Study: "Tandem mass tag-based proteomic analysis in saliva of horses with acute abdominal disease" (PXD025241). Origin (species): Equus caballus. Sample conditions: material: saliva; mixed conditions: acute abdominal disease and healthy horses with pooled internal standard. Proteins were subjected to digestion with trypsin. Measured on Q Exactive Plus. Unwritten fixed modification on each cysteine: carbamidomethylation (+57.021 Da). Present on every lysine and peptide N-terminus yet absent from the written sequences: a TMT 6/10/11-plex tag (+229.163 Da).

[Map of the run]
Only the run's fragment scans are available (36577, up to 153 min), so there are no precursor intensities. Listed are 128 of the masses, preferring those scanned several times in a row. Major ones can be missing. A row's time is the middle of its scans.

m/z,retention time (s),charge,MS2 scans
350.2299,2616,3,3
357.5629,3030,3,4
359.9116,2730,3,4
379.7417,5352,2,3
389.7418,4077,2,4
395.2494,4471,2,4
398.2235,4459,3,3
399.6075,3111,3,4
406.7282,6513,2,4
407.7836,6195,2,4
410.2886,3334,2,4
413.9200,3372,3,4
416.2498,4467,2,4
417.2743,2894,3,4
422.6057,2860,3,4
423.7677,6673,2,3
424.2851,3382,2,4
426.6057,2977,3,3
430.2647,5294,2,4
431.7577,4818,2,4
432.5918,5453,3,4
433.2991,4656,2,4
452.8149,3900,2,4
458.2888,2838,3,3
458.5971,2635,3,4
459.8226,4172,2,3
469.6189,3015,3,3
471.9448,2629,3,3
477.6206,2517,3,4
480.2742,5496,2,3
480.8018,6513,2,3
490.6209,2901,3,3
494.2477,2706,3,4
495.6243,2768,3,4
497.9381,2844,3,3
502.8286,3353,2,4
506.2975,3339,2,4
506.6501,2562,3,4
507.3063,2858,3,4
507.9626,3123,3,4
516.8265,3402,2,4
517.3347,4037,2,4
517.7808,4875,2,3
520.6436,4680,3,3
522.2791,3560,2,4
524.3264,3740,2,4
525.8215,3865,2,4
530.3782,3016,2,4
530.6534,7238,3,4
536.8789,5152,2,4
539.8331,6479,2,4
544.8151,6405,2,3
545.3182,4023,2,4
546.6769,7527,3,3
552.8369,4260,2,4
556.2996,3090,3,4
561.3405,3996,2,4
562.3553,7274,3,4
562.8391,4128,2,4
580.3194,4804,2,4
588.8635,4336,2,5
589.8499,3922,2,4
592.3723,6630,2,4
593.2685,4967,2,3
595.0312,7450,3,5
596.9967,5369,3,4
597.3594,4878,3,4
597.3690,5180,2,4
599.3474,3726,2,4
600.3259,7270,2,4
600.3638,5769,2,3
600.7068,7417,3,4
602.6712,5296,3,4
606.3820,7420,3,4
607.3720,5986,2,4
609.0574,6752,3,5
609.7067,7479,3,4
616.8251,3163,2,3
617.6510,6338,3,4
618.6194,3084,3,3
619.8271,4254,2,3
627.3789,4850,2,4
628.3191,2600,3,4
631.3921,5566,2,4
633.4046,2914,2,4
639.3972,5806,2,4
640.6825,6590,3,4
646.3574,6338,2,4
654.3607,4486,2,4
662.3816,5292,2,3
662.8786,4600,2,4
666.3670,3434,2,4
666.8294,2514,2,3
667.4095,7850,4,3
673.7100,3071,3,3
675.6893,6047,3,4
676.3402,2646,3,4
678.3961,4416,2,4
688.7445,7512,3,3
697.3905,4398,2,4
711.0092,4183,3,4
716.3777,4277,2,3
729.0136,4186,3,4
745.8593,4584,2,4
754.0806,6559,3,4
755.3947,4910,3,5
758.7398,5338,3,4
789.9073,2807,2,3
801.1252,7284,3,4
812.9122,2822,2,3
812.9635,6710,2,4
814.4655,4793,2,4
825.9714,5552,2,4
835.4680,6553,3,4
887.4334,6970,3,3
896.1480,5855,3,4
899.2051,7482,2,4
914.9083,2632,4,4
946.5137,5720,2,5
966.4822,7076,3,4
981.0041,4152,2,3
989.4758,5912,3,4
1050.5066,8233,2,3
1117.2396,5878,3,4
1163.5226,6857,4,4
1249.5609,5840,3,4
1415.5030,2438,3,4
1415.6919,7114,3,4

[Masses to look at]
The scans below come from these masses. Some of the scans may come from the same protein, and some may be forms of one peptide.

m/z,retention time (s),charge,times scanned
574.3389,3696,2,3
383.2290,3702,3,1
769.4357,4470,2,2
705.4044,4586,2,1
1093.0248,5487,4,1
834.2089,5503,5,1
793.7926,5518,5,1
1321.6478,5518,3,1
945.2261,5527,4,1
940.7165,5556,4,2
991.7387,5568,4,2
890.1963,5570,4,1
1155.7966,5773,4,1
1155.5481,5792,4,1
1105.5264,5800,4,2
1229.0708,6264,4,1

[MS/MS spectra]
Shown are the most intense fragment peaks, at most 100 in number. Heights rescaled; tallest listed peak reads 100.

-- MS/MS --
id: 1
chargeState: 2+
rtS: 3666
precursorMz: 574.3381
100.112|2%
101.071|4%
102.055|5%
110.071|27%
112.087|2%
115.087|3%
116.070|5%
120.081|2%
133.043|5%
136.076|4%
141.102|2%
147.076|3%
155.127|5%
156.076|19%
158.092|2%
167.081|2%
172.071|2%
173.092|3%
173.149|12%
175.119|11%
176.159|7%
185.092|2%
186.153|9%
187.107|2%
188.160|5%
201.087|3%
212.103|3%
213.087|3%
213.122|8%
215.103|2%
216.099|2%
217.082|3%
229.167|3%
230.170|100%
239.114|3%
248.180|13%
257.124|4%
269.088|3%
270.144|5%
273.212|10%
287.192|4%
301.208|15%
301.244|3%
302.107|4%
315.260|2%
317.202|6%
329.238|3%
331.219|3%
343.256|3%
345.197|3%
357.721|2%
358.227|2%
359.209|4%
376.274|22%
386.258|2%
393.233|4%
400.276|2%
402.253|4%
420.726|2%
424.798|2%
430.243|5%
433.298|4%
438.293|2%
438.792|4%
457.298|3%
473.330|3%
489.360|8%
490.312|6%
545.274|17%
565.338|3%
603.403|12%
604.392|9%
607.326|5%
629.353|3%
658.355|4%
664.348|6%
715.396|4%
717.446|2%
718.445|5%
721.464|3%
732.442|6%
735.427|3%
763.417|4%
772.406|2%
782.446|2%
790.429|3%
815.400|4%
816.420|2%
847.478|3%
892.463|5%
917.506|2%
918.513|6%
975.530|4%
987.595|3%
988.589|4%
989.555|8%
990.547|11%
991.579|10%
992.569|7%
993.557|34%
Ion assignments: 102.055 is immonium E, 230.170 is whole tag, 273.212 is a1, 301.208 is b1, 376.274 is y1, 402.253 is a2, 430.243 is b2, 433.298 is y2, 490.312 is y3, 545.274 is b3, 565.338 is prec-H2O++, 603.403 is y4, 658.355 is b4, 715.396 is b5, 772.406 is b6, 847.478 is y6
ID: AEDLGGK
Match probability: 0.99
From: Polymeric immunoglobulin receptor (PIGR, A0A9L0T780)

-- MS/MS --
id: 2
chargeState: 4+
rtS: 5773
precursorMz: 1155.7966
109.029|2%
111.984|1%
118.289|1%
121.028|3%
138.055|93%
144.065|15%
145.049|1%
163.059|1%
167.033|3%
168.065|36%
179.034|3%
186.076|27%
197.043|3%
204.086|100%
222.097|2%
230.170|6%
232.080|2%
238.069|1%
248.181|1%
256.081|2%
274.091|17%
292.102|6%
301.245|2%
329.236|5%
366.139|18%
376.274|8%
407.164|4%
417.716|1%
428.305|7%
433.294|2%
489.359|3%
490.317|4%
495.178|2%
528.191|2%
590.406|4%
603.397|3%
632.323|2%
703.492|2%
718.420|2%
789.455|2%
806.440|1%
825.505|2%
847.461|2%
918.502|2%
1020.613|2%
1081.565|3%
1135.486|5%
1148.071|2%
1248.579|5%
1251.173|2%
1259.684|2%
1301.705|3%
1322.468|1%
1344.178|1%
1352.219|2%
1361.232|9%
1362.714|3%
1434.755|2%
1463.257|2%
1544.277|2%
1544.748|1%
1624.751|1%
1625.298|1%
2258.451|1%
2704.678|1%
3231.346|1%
Ion assignments: 138.055 is HexNAc fragment, 144.065 is HexNAc fragment, 168.065 is HexNAc-2H2O, 186.076 is HexNAc-H2O, 204.086 is HexNAc, 230.170 is whole tag, 301.245 is a1, 329.236 is b1, 366.139 is HexHexNAc, 376.274 is y1, 428.305 is b2, 433.294 is y2, 490.317 is y3, 528.191 is Hex2HexNAc, 603.397 is y4, 718.420 is y5, 825.505 is b7, 847.461 is y6, 918.502 is y7, 1081.565 is y8, 1259.684 is Y0++, 1361.232 is Y1++
ID: VVPGSGVLNGTQVYAEDLGGK with an N-glycan of about 2102 Da, composition not settled
Match probability: 0.90
From: Polymeric immunoglobulin receptor (PIGR, A0A9L0T780)

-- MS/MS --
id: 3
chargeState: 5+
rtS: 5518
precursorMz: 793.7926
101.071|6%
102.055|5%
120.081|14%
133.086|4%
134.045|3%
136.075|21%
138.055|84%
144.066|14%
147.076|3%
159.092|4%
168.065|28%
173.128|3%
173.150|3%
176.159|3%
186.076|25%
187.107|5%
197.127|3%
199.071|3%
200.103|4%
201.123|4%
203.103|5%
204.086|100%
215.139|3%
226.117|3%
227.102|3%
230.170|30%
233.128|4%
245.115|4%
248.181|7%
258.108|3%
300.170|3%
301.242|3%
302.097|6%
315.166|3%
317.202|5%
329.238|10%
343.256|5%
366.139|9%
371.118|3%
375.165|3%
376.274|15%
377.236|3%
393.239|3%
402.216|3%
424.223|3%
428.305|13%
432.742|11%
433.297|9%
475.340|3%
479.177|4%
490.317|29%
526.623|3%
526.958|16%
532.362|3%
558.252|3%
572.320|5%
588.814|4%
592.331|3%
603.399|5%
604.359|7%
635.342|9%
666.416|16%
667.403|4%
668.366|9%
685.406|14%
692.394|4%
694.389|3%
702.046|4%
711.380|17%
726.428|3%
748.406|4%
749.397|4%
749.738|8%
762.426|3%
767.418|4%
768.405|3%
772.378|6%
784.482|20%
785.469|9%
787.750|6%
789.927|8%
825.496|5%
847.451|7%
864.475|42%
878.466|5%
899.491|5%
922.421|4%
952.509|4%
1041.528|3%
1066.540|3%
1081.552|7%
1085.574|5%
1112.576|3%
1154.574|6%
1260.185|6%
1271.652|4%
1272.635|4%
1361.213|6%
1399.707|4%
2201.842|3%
Ion assignments: 101.071 is immonium Q, 102.055 is immonium E, 136.075 is immonium Y, 138.055 is HexNAc fragment, 144.066 is HexNAc fragment, 168.065 is HexNAc-2H2O, 186.076 is HexNAc-H2O, 197.127 is internal-VP, 204.086 is HexNAc, 230.170 is whole tag, 301.242 is a1, 329.238 is b1, 366.139 is HexHexNAc, 376.274 is y1, 428.305 is b2, 433.297 is y2, 479.177 is internal-YAED, 490.317 is y3, 603.399 is y4, 726.428 is b6, 768.405 is Y2+Fuc++++, 825.496 is b7, 847.451 is y14++, 1081.552 is y8, 1361.213 is Y1++
ID: VVPGSGVLNGTQVYAEDLGGK, glycosylated (about 1445 Da of glycan, composition uncertain), taking the precursor as the M+2 isotope peak
Match probability: 0.90
From: Polymeric immunoglobulin receptor (PIGR, A0A9L0T780)

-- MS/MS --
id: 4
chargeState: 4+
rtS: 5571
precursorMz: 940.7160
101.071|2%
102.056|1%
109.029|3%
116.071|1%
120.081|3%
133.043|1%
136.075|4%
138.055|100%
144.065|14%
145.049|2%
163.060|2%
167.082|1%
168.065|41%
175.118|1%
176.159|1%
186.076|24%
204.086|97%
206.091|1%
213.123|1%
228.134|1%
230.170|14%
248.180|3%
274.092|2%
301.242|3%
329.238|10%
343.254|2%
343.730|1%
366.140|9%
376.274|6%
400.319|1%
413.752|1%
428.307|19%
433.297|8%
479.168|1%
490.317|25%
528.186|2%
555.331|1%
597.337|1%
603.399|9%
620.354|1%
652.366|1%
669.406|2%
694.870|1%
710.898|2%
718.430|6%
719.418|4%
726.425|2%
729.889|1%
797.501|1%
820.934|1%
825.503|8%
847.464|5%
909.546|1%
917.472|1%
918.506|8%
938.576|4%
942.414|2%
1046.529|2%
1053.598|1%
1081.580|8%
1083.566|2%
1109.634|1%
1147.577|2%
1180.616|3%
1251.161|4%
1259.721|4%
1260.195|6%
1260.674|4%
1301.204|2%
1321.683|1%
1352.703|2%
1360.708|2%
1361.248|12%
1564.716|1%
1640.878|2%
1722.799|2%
Ion assignments: 101.071 is immonium Q, 102.056 is immonium E, 136.075 is immonium Y, 138.055 is HexNAc fragment, 144.065 is HexNAc fragment, 168.065 is HexNAc-2H2O, 186.076 is HexNAc-H2O, 204.086 is HexNAc, 228.134 is internal-LN, 230.170 is whole tag, 301.242 is a1, 329.238 is b1, 366.140 is HexHexNAc, 376.274 is y1, 400.319 is a2, 428.307 is b2, 433.297 is y2, 490.317 is y3, 528.186 is Hex2HexNAc, 603.399 is y4, 669.406 is b5, 718.430 is y5, 726.425 is b6, 797.501 is a7, 825.503 is b7, 847.464 is y6, 918.506 is y7, 938.576 is b8, 1081.580 is y8, 1083.566 is Y4+++, 1109.634 is b10, 1259.721 is Y0++, 1361.248 is Y1++
ID: VVPGSGVLNGTQVYAEDLGGK carrying about 1241 Da of N-glycan of unsettled composition
Match probability: 0.90
From: Polymeric immunoglobulin receptor (PIGR, A0A9L0T780)

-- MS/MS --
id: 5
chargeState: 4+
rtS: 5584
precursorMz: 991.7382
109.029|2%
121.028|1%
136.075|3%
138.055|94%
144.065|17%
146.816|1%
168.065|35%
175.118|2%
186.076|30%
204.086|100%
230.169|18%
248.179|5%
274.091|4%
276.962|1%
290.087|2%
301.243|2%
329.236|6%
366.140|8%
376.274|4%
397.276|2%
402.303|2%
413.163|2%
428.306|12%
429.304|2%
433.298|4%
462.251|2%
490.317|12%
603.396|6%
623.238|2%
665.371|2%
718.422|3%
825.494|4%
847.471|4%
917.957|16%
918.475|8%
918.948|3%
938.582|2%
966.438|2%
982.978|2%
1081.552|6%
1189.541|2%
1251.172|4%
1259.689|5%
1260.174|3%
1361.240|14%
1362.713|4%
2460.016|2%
Ion assignments: 136.075 is immonium Y, 138.055 is HexNAc fragment, 144.065 is HexNAc fragment, 168.065 is HexNAc-2H2O, 186.076 is HexNAc-H2O, 204.086 is HexNAc, 230.169 is whole tag, 301.243 is a1, 329.236 is b1, 366.140 is HexHexNAc, 376.274 is y1, 428.306 is b2, 433.298 is y2, 490.317 is y3, 603.396 is y4, 718.422 is y5, 825.494 is b7, 847.471 is y6, 938.582 is b8, 1081.552 is y8, 1259.689 is Y0++, 1361.240 is Y1++
ID: VVPGSGVLNGTQVYAEDLGGK carrying about 1445 Da of N-glycan of unsettled composition, taking the precursor as the M+1 isotope peak
Match probability: 0.90
From: Polymeric immunoglobulin receptor (PIGR, A0A9L0T780)

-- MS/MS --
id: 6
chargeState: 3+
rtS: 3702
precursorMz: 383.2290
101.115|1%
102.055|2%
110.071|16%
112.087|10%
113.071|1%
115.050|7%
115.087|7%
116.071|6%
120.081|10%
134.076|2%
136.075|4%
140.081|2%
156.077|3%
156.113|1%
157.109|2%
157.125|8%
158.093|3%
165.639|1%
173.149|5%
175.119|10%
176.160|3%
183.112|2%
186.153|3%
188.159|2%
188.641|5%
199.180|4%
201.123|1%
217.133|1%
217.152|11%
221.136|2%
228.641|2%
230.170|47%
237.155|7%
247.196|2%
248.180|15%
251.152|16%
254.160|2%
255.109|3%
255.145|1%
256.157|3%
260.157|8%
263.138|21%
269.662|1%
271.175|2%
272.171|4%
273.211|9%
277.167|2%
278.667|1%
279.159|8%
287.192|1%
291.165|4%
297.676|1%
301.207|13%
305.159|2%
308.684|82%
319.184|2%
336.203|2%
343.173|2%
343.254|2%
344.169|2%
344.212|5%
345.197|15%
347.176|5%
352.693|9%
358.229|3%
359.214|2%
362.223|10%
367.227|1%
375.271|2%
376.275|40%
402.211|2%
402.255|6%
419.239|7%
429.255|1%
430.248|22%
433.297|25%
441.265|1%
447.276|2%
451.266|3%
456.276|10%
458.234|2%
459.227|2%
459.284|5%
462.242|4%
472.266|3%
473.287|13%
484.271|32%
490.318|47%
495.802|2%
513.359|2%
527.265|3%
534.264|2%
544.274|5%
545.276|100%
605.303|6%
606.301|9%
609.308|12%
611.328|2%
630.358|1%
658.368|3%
Same neutral mass as scan 1, in a different charge state. Recurring here: scan 1's b1, b2, b3, y1, y2 and y3.
Ion assignments: 102.055 is immonium E, 188.641 is y1++, 217.152 is y2++, 230.170 is whole tag, 273.211 is a1, 301.207 is b1, 376.275 is y1, 402.255 is a2, 430.248 is b2, 433.297 is y2, 473.287 is y3-NH3, 490.318 is y3, 527.265 is b3-H2O, 545.276 is b3
ID: AEDLGGK
Match probability: 0.95
From: Polymeric immunoglobulin receptor (PIGR, A0A9L0T780)

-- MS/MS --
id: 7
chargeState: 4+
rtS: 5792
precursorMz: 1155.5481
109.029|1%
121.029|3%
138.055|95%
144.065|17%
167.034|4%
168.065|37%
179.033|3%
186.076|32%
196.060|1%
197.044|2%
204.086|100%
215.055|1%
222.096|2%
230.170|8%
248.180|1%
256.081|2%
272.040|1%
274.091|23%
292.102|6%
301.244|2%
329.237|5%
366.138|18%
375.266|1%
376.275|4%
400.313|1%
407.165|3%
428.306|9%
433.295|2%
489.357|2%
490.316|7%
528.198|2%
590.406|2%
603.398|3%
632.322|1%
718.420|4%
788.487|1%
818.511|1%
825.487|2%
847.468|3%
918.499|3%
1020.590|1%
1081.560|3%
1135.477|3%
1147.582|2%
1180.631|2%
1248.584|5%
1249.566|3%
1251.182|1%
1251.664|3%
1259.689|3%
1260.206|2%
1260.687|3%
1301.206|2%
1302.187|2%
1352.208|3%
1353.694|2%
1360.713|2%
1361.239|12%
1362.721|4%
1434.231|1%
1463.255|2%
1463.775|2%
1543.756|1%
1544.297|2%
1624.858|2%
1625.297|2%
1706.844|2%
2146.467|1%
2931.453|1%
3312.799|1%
Ion assignments: 138.055 is HexNAc fragment, 144.065 is HexNAc fragment, 168.065 is HexNAc-2H2O, 186.076 is HexNAc-H2O, 204.086 is HexNAc, 230.170 is whole tag, 274.091 is NeuAc-H2O, 292.102 is NeuAc, 301.244 is a1, 329.237 is b1, 366.138 is HexHexNAc, 376.275 is y1, 400.313 is a2, 428.306 is b2, 433.295 is y2, 490.316 is y3, 528.198 is Hex2HexNAc, 603.398 is y4, 718.420 is y5, 825.487 is b7, 847.468 is y6, 918.499 is y7, 1081.560 is y8, 1180.631 is y9, 1259.689 is Y0++, 1361.239 is Y1++
ID: VVPGSGVLNGTQVYAEDLGGK, glycosylated (about 2101 Da of glycan, composition uncertain)
Match probability: 0.90
From: Polymeric immunoglobulin receptor (PIGR, A0A9L0T780)

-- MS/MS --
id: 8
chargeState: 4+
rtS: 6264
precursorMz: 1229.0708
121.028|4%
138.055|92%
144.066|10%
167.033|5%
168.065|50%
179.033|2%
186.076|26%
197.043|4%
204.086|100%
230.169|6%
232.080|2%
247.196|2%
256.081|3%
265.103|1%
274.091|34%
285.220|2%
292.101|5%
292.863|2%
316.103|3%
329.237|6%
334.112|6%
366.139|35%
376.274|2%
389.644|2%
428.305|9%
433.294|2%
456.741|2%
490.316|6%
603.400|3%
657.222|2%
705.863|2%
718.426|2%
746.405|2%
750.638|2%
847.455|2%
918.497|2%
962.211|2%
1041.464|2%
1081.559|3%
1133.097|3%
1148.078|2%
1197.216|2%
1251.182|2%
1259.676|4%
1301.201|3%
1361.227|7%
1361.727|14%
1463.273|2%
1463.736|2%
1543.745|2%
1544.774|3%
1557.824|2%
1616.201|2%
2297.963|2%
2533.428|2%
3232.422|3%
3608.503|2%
Ion assignments: nothing assigned
ID: unassigned

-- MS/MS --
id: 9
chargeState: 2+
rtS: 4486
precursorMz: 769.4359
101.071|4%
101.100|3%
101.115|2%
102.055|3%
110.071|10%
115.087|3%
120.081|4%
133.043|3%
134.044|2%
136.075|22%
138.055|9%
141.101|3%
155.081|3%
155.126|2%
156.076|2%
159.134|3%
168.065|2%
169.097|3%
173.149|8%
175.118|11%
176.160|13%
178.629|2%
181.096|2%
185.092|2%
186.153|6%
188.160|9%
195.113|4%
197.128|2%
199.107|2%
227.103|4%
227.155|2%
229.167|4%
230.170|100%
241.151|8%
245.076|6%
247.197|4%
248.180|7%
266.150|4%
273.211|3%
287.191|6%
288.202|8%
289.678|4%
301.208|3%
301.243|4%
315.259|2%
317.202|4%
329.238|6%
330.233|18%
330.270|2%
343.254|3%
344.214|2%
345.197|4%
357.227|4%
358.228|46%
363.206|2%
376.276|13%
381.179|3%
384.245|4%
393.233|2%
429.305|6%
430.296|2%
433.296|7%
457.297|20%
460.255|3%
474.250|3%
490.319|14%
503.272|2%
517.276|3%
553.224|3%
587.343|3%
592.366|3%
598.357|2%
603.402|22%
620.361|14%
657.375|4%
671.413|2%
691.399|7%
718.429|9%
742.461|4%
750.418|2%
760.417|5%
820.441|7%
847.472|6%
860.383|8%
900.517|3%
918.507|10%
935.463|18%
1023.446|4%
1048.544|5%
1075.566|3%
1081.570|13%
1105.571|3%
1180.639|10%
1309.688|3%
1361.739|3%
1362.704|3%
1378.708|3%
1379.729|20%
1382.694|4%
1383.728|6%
Compared with scan 6, this peptide measures about 390.19 Da heavier. The peaks in common include that scan's y1, y2 and y3. Moved by the same mass: scan 6's b1 to 691.399 (b4 here), b2 to 820.441 (b5 here), b3 to 935.463 (b6 here).
Ion assignments: 101.071 is immonium Q, 102.055 is immonium E, 136.075 is immonium Y, 230.170 is whole tag, 330.233 is a1, 358.228 is b1, 376.276 is y1, 429.305 is a2, 433.296 is y2, 457.297 is b2, 490.319 is y3, 592.366 is a3, 603.402 is y4, 620.361 is b3, 691.399 is b4, 718.429 is y5, 820.441 is b5, 847.472 is y6, 918.507 is y7, 935.463 is b6, 1048.544 is b7, 1081.570 is y8, 1105.571 is b8, 1180.639 is y9
ID: QVYAEDLGGK
Match probability: 0.99
From: Polymeric immunoglobulin receptor (PIGR, A0A9L0T780)

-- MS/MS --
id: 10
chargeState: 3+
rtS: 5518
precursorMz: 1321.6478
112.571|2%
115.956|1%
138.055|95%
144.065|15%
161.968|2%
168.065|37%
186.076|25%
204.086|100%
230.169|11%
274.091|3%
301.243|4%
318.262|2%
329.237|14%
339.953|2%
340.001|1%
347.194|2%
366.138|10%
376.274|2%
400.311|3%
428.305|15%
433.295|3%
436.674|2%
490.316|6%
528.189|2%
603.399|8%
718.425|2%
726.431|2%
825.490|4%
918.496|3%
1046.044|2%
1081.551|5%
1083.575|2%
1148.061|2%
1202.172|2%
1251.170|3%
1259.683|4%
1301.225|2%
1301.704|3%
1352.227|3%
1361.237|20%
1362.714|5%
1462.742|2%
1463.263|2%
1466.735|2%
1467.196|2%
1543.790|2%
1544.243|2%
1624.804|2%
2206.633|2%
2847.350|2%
Ion assignments: 138.055 is HexNAc fragment, 144.065 is HexNAc fragment, 168.065 is HexNAc-2H2O, 186.076 is HexNAc-H2O, 204.086 is HexNAc, 230.169 is whole tag, 301.243 is a1, 329.237 is b1, 366.138 is HexHexNAc, 376.274 is y1, 400.311 is a2, 428.305 is b2, 433.295 is y2, 490.316 is y3, 528.189 is Hex2HexNAc, 603.399 is y4, 718.425 is y5, 726.431 is b6, 918.496 is y7, 1046.044 is y19++, 1259.683 is Y0++, 1361.237 is Y1++, 1543.790 is Y3++
ID: VVPGSGVLNGTQVYAEDLGGK plus an N-glycan near 1445 Da; its composition is open
Match probability: 0.90
From: Polymeric immunoglobulin receptor (PIGR, A0A9L0T780)

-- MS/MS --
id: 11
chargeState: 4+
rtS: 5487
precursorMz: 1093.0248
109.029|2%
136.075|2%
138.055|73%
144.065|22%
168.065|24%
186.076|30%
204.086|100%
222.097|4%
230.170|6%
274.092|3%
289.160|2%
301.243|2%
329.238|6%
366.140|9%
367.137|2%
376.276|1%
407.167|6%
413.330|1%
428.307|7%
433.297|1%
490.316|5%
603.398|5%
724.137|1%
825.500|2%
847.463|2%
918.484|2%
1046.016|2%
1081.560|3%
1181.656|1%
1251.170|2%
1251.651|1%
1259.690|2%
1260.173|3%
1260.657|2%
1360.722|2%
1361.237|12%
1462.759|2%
Ion assignments: 136.075 is immonium Y, 138.055 is HexNAc fragment, 144.065 is HexNAc fragment, 168.065 is HexNAc-2H2O, 186.076 is HexNAc-H2O, 204.086 is HexNAc, 230.170 is whole tag, 301.243 is a1, 329.238 is b1, 366.140 is HexHexNAc, 376.276 is y1, 428.307 is b2, 433.297 is y2, 490.316 is y3, 603.398 is y4, 825.500 is b7, 847.463 is y6, 1081.560 is y8, 1259.690 is Y0++, 1361.237 is Y1++, 1462.759 is Y2++
ID: VVPGSGVLNGTQVYAEDLGGK carrying about 1851 Da of N-glycan of unsettled composition
Match probability: 0.90
From: Polymeric immunoglobulin receptor (PIGR, A0A9L0T780)

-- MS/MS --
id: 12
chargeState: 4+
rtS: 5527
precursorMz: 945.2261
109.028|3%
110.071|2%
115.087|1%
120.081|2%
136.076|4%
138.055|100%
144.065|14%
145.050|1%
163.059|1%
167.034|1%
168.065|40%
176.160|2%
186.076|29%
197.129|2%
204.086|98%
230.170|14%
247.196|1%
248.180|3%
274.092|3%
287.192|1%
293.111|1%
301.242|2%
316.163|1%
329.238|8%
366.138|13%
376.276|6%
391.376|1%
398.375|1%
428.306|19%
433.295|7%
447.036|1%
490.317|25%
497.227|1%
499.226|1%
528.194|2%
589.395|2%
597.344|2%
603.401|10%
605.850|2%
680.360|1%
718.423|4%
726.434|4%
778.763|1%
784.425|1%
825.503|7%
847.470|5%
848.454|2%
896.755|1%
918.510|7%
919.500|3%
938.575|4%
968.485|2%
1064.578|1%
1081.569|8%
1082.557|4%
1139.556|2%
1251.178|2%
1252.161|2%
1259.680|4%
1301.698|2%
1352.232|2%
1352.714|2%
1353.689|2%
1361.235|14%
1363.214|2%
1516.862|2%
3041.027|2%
Ion assignments: nothing assigned
ID: none found

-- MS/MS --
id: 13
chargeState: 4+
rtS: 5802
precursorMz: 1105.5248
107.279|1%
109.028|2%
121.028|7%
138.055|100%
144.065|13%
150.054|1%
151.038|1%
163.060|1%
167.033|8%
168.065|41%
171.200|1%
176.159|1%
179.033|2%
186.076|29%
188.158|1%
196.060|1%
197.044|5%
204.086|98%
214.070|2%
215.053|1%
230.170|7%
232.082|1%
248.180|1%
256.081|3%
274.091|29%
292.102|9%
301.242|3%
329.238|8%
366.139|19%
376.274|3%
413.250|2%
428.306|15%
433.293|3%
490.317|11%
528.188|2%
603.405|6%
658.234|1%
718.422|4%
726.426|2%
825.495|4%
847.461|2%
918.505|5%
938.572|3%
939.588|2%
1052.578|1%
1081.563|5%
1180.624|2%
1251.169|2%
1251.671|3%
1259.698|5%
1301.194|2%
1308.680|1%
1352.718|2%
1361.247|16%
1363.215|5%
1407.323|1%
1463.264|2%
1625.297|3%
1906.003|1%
Ion assignments: 138.055 is HexNAc fragment, 144.065 is HexNAc fragment, 168.065 is HexNAc-2H2O, 186.076 is HexNAc-H2O, 204.086 is HexNAc, 230.170 is whole tag, 301.242 is a1, 329.238 is b1, 366.139 is HexHexNAc, 376.274 is y1, 428.306 is b2, 433.293 is y2, 490.317 is y3, 528.188 is Hex2HexNAc, 603.405 is y4, 718.422 is y5, 726.426 is b6, 825.495 is b7, 847.461 is y6, 918.505 is y7, 938.572 is b8, 1081.563 is y8, 1180.624 is y9, 1259.698 is Y0++, 1308.680 is y10, 1361.247 is Y1++
ID: VVPGSGVLNGTQVYAEDLGGK, glycosylated (about 1899 Da of glycan, composition uncertain), taking the precursor as the M+2 isotope peak
Match probability: 0.90
From: Polymeric immunoglobulin receptor (PIGR, A0A9L0T780)

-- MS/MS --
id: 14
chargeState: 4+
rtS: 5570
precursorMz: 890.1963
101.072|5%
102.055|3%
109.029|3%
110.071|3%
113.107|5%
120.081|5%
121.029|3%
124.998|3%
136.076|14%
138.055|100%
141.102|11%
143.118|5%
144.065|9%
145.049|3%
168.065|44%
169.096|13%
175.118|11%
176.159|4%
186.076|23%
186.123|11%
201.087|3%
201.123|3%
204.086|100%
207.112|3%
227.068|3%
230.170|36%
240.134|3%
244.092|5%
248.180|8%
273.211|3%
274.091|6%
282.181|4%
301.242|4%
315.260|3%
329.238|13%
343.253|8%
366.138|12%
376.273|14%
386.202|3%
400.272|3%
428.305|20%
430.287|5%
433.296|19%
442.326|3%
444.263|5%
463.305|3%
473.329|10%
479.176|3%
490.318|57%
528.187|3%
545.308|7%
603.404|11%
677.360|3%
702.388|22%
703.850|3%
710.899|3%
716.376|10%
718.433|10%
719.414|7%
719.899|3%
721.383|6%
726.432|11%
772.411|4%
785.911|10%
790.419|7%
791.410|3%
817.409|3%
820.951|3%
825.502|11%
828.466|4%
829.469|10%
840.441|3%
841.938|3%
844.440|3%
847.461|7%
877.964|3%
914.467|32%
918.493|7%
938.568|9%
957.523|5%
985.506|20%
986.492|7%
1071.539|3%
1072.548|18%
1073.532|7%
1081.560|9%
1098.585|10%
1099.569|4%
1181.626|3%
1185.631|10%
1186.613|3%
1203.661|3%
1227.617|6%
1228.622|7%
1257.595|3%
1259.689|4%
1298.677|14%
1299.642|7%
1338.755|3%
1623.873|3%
Ion assignments: 101.072 is immonium Q, 102.055 is immonium E, 136.076 is immonium Y, 138.055 is HexNAc fragment, 144.065 is HexNAc fragment, 168.065 is HexNAc-2H2O, 186.076 is HexNAc-H2O, 201.087 is internal-AE, 204.086 is HexNAc, 230.170 is whole tag, 301.242 is a1, 329.238 is b1, 366.138 is HexHexNAc, 376.273 is y1, 386.202 is internal-LNGT, 428.305 is b2, 433.296 is y2, 479.176 is internal-YAED, 490.318 is y3, 528.187 is Hex2HexNAc, 603.404 is y4, 718.433 is y5, 726.432 is b6, 772.411 is Y3++++, 825.502 is b7, 829.469 is y6-H2O, 847.461 is y6, 1081.560 is y8, 1259.689 is Y0++, 1338.755 is b12
ID: VVPGSGVLNGTQVYAEDLGGK carrying about 1038 Da of N-glycan of unsettled composition, taking the precursor as the M+1 isotope peak
Match probability: 0.90
From: Polymeric immunoglobulin receptor (PIGR, A0A9L0T780)

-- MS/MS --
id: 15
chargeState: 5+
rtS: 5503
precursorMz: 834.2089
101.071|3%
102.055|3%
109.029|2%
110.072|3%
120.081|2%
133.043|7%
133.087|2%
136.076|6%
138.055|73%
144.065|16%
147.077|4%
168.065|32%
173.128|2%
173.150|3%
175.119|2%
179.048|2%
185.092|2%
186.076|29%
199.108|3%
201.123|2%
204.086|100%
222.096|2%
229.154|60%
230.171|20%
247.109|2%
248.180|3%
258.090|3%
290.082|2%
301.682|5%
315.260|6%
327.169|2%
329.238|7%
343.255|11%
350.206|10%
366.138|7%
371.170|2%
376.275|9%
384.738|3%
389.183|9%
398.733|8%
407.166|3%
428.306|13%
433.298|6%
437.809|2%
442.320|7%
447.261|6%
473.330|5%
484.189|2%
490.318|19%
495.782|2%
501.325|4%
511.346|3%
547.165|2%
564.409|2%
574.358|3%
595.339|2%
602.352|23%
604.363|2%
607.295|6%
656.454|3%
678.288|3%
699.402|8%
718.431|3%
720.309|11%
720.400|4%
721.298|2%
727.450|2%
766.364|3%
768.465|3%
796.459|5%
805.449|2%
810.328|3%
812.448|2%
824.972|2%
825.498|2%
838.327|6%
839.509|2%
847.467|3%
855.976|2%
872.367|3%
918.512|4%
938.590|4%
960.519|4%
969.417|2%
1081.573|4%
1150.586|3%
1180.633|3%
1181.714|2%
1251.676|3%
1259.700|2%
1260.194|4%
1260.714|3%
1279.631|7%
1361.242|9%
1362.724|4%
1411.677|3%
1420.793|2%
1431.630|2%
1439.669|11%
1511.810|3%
Ion assignments: 101.071 is immonium Q, 102.055 is immonium E, 136.076 is immonium Y, 138.055 is HexNAc fragment, 144.065 is HexNAc fragment, 168.065 is HexNAc-2H2O, 186.076 is HexNAc-H2O, 204.086 is HexNAc, 230.171 is whole tag, 329.238 is b1, 366.138 is HexHexNAc, 376.275 is y1, 428.306 is b2, 433.298 is y2, 490.318 is y3, 718.431 is y5, 825.498 is b7, 847.467 is y6, 918.512 is y7, 938.590 is b8, 1081.573 is y8, 1180.633 is y9, 1259.700 is Y0++, 1260.194 is Y0++ isotope, 1361.242 is Y1++, 1420.793 is b13-NH3
ID: VVPGSGVLNGTQVYAEDLGGK plus an N-glycan near 1648 Da; its composition is open, taking the precursor as the M+1 isotope peak
Match probability: 0.90
From: Polymeric immunoglobulin receptor (PIGR, A0A9L0T780)

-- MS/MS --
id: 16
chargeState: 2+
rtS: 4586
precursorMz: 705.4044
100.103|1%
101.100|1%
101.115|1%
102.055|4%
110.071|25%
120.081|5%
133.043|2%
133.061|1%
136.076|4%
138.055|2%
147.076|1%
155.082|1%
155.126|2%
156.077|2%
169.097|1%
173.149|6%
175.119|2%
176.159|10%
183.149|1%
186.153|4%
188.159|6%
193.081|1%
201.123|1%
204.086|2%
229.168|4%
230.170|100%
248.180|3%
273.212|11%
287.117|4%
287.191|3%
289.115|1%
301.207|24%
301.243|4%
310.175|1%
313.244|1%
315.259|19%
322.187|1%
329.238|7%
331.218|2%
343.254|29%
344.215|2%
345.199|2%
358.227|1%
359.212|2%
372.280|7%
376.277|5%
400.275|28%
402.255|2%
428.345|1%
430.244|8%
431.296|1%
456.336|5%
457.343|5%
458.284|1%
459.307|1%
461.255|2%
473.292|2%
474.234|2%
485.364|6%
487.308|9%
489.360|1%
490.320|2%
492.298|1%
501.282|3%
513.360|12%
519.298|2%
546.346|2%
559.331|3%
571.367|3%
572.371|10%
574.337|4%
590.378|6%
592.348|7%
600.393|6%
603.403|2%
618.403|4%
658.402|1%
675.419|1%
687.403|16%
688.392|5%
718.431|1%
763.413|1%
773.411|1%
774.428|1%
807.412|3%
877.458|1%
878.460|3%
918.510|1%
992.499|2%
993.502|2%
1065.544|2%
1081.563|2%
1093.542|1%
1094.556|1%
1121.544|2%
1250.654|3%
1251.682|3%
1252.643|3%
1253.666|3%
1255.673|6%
Against scan 9, this peptide measures about 128.06 Da lighter. The peaks in common include that scan's y1, y3, y4, y5, y7 and y8. Shifted by that mass: that scan's b2 to 329.238 (b1 here), b3 to 492.298 (b2 here), b6 to 807.412 (b5 here).
Ion assignments: 102.055 is immonium E, 136.076 is immonium Y, 230.170 is whole tag, 301.243 is a1, 329.238 is b1, 376.277 is y1, 473.292 is y3-NH3, 490.320 is y3, 492.298 is b2, 603.403 is y4, 718.431 is y5, 807.412 is b5, 918.510 is y7, 1081.563 is y8
ID: VYAEDLGGK
Match probability: 0.75
Runners-up: anything else, probability 0.25
From: Polymeric immunoglobulin receptor (PIGR, A0A9L0T780), if the peptide is right

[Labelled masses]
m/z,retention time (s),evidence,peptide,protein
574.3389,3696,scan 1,AEDLGGK,PIGR
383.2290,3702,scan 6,AEDLGGK,PIGR
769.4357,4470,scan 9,QVYAEDLGGK,PIGR
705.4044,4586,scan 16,VYAEDLGGK (uncertain),"PIGR, if the peptide is right"
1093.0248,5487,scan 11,VVPGSGVLNGTQVYAEDLGGK carrying about 1851 Da of N-glycan of unsettled composition,PIGR
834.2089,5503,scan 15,"VVPGSGVLNGTQVYAEDLGGK carrying about 1648 Da of N-glycan of unsettled composition, taking the precursor as the M+1 isotope peak",PIGR
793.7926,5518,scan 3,"VVPGSGVLNGTQVYAEDLGGK plus an N-glycan near 1445 Da; its composition is open, taking the precursor as the M+2 isotope peak",PIGR
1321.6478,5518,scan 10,"VVPGSGVLNGTQVYAEDLGGK, glycosylated (about 1445 Da of glycan, composition uncertain)",PIGR
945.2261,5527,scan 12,no label,-
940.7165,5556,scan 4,VVPGSGVLNGTQVYAEDLGGK plus an N-glycan near 1241 Da; its composition is open,PIGR
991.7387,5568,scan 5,"VVPGSGVLNGTQVYAEDLGGK plus an N-glycan near 1445 Da; its composition is open, taking the precursor as the M+1 isotope peak",PIGR
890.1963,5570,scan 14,"VVPGSGVLNGTQVYAEDLGGK, glycosylated (about 1038 Da of glycan, composition uncertain), taking the precursor as the M+1 isotope peak",PIGR
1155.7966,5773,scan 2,"VVPGSGVLNGTQVYAEDLGGK, glycosylated (about 2102 Da of glycan, composition uncertain)",PIGR
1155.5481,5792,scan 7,"VVPGSGVLNGTQVYAEDLGGK, glycosylated (about 2101 Da of glycan, composition uncertain)",PIGR
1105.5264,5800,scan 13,"VVPGSGVLNGTQVYAEDLGGK plus an N-glycan near 1899 Da; its composition is open, taking the precursor as the M+2 isotope peak",PIGR
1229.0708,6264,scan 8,no label,-

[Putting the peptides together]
- Scans 1, 2, 3, 4, 5, 6, 7, 9, 10, 11, 13, 14 and 15: 3 peptides of Polymeric immunoglobulin receptor (PIGR, A0A9L0T780). These scans cover residues 227-247 of its 862 residues. Scan 16 may belong here too.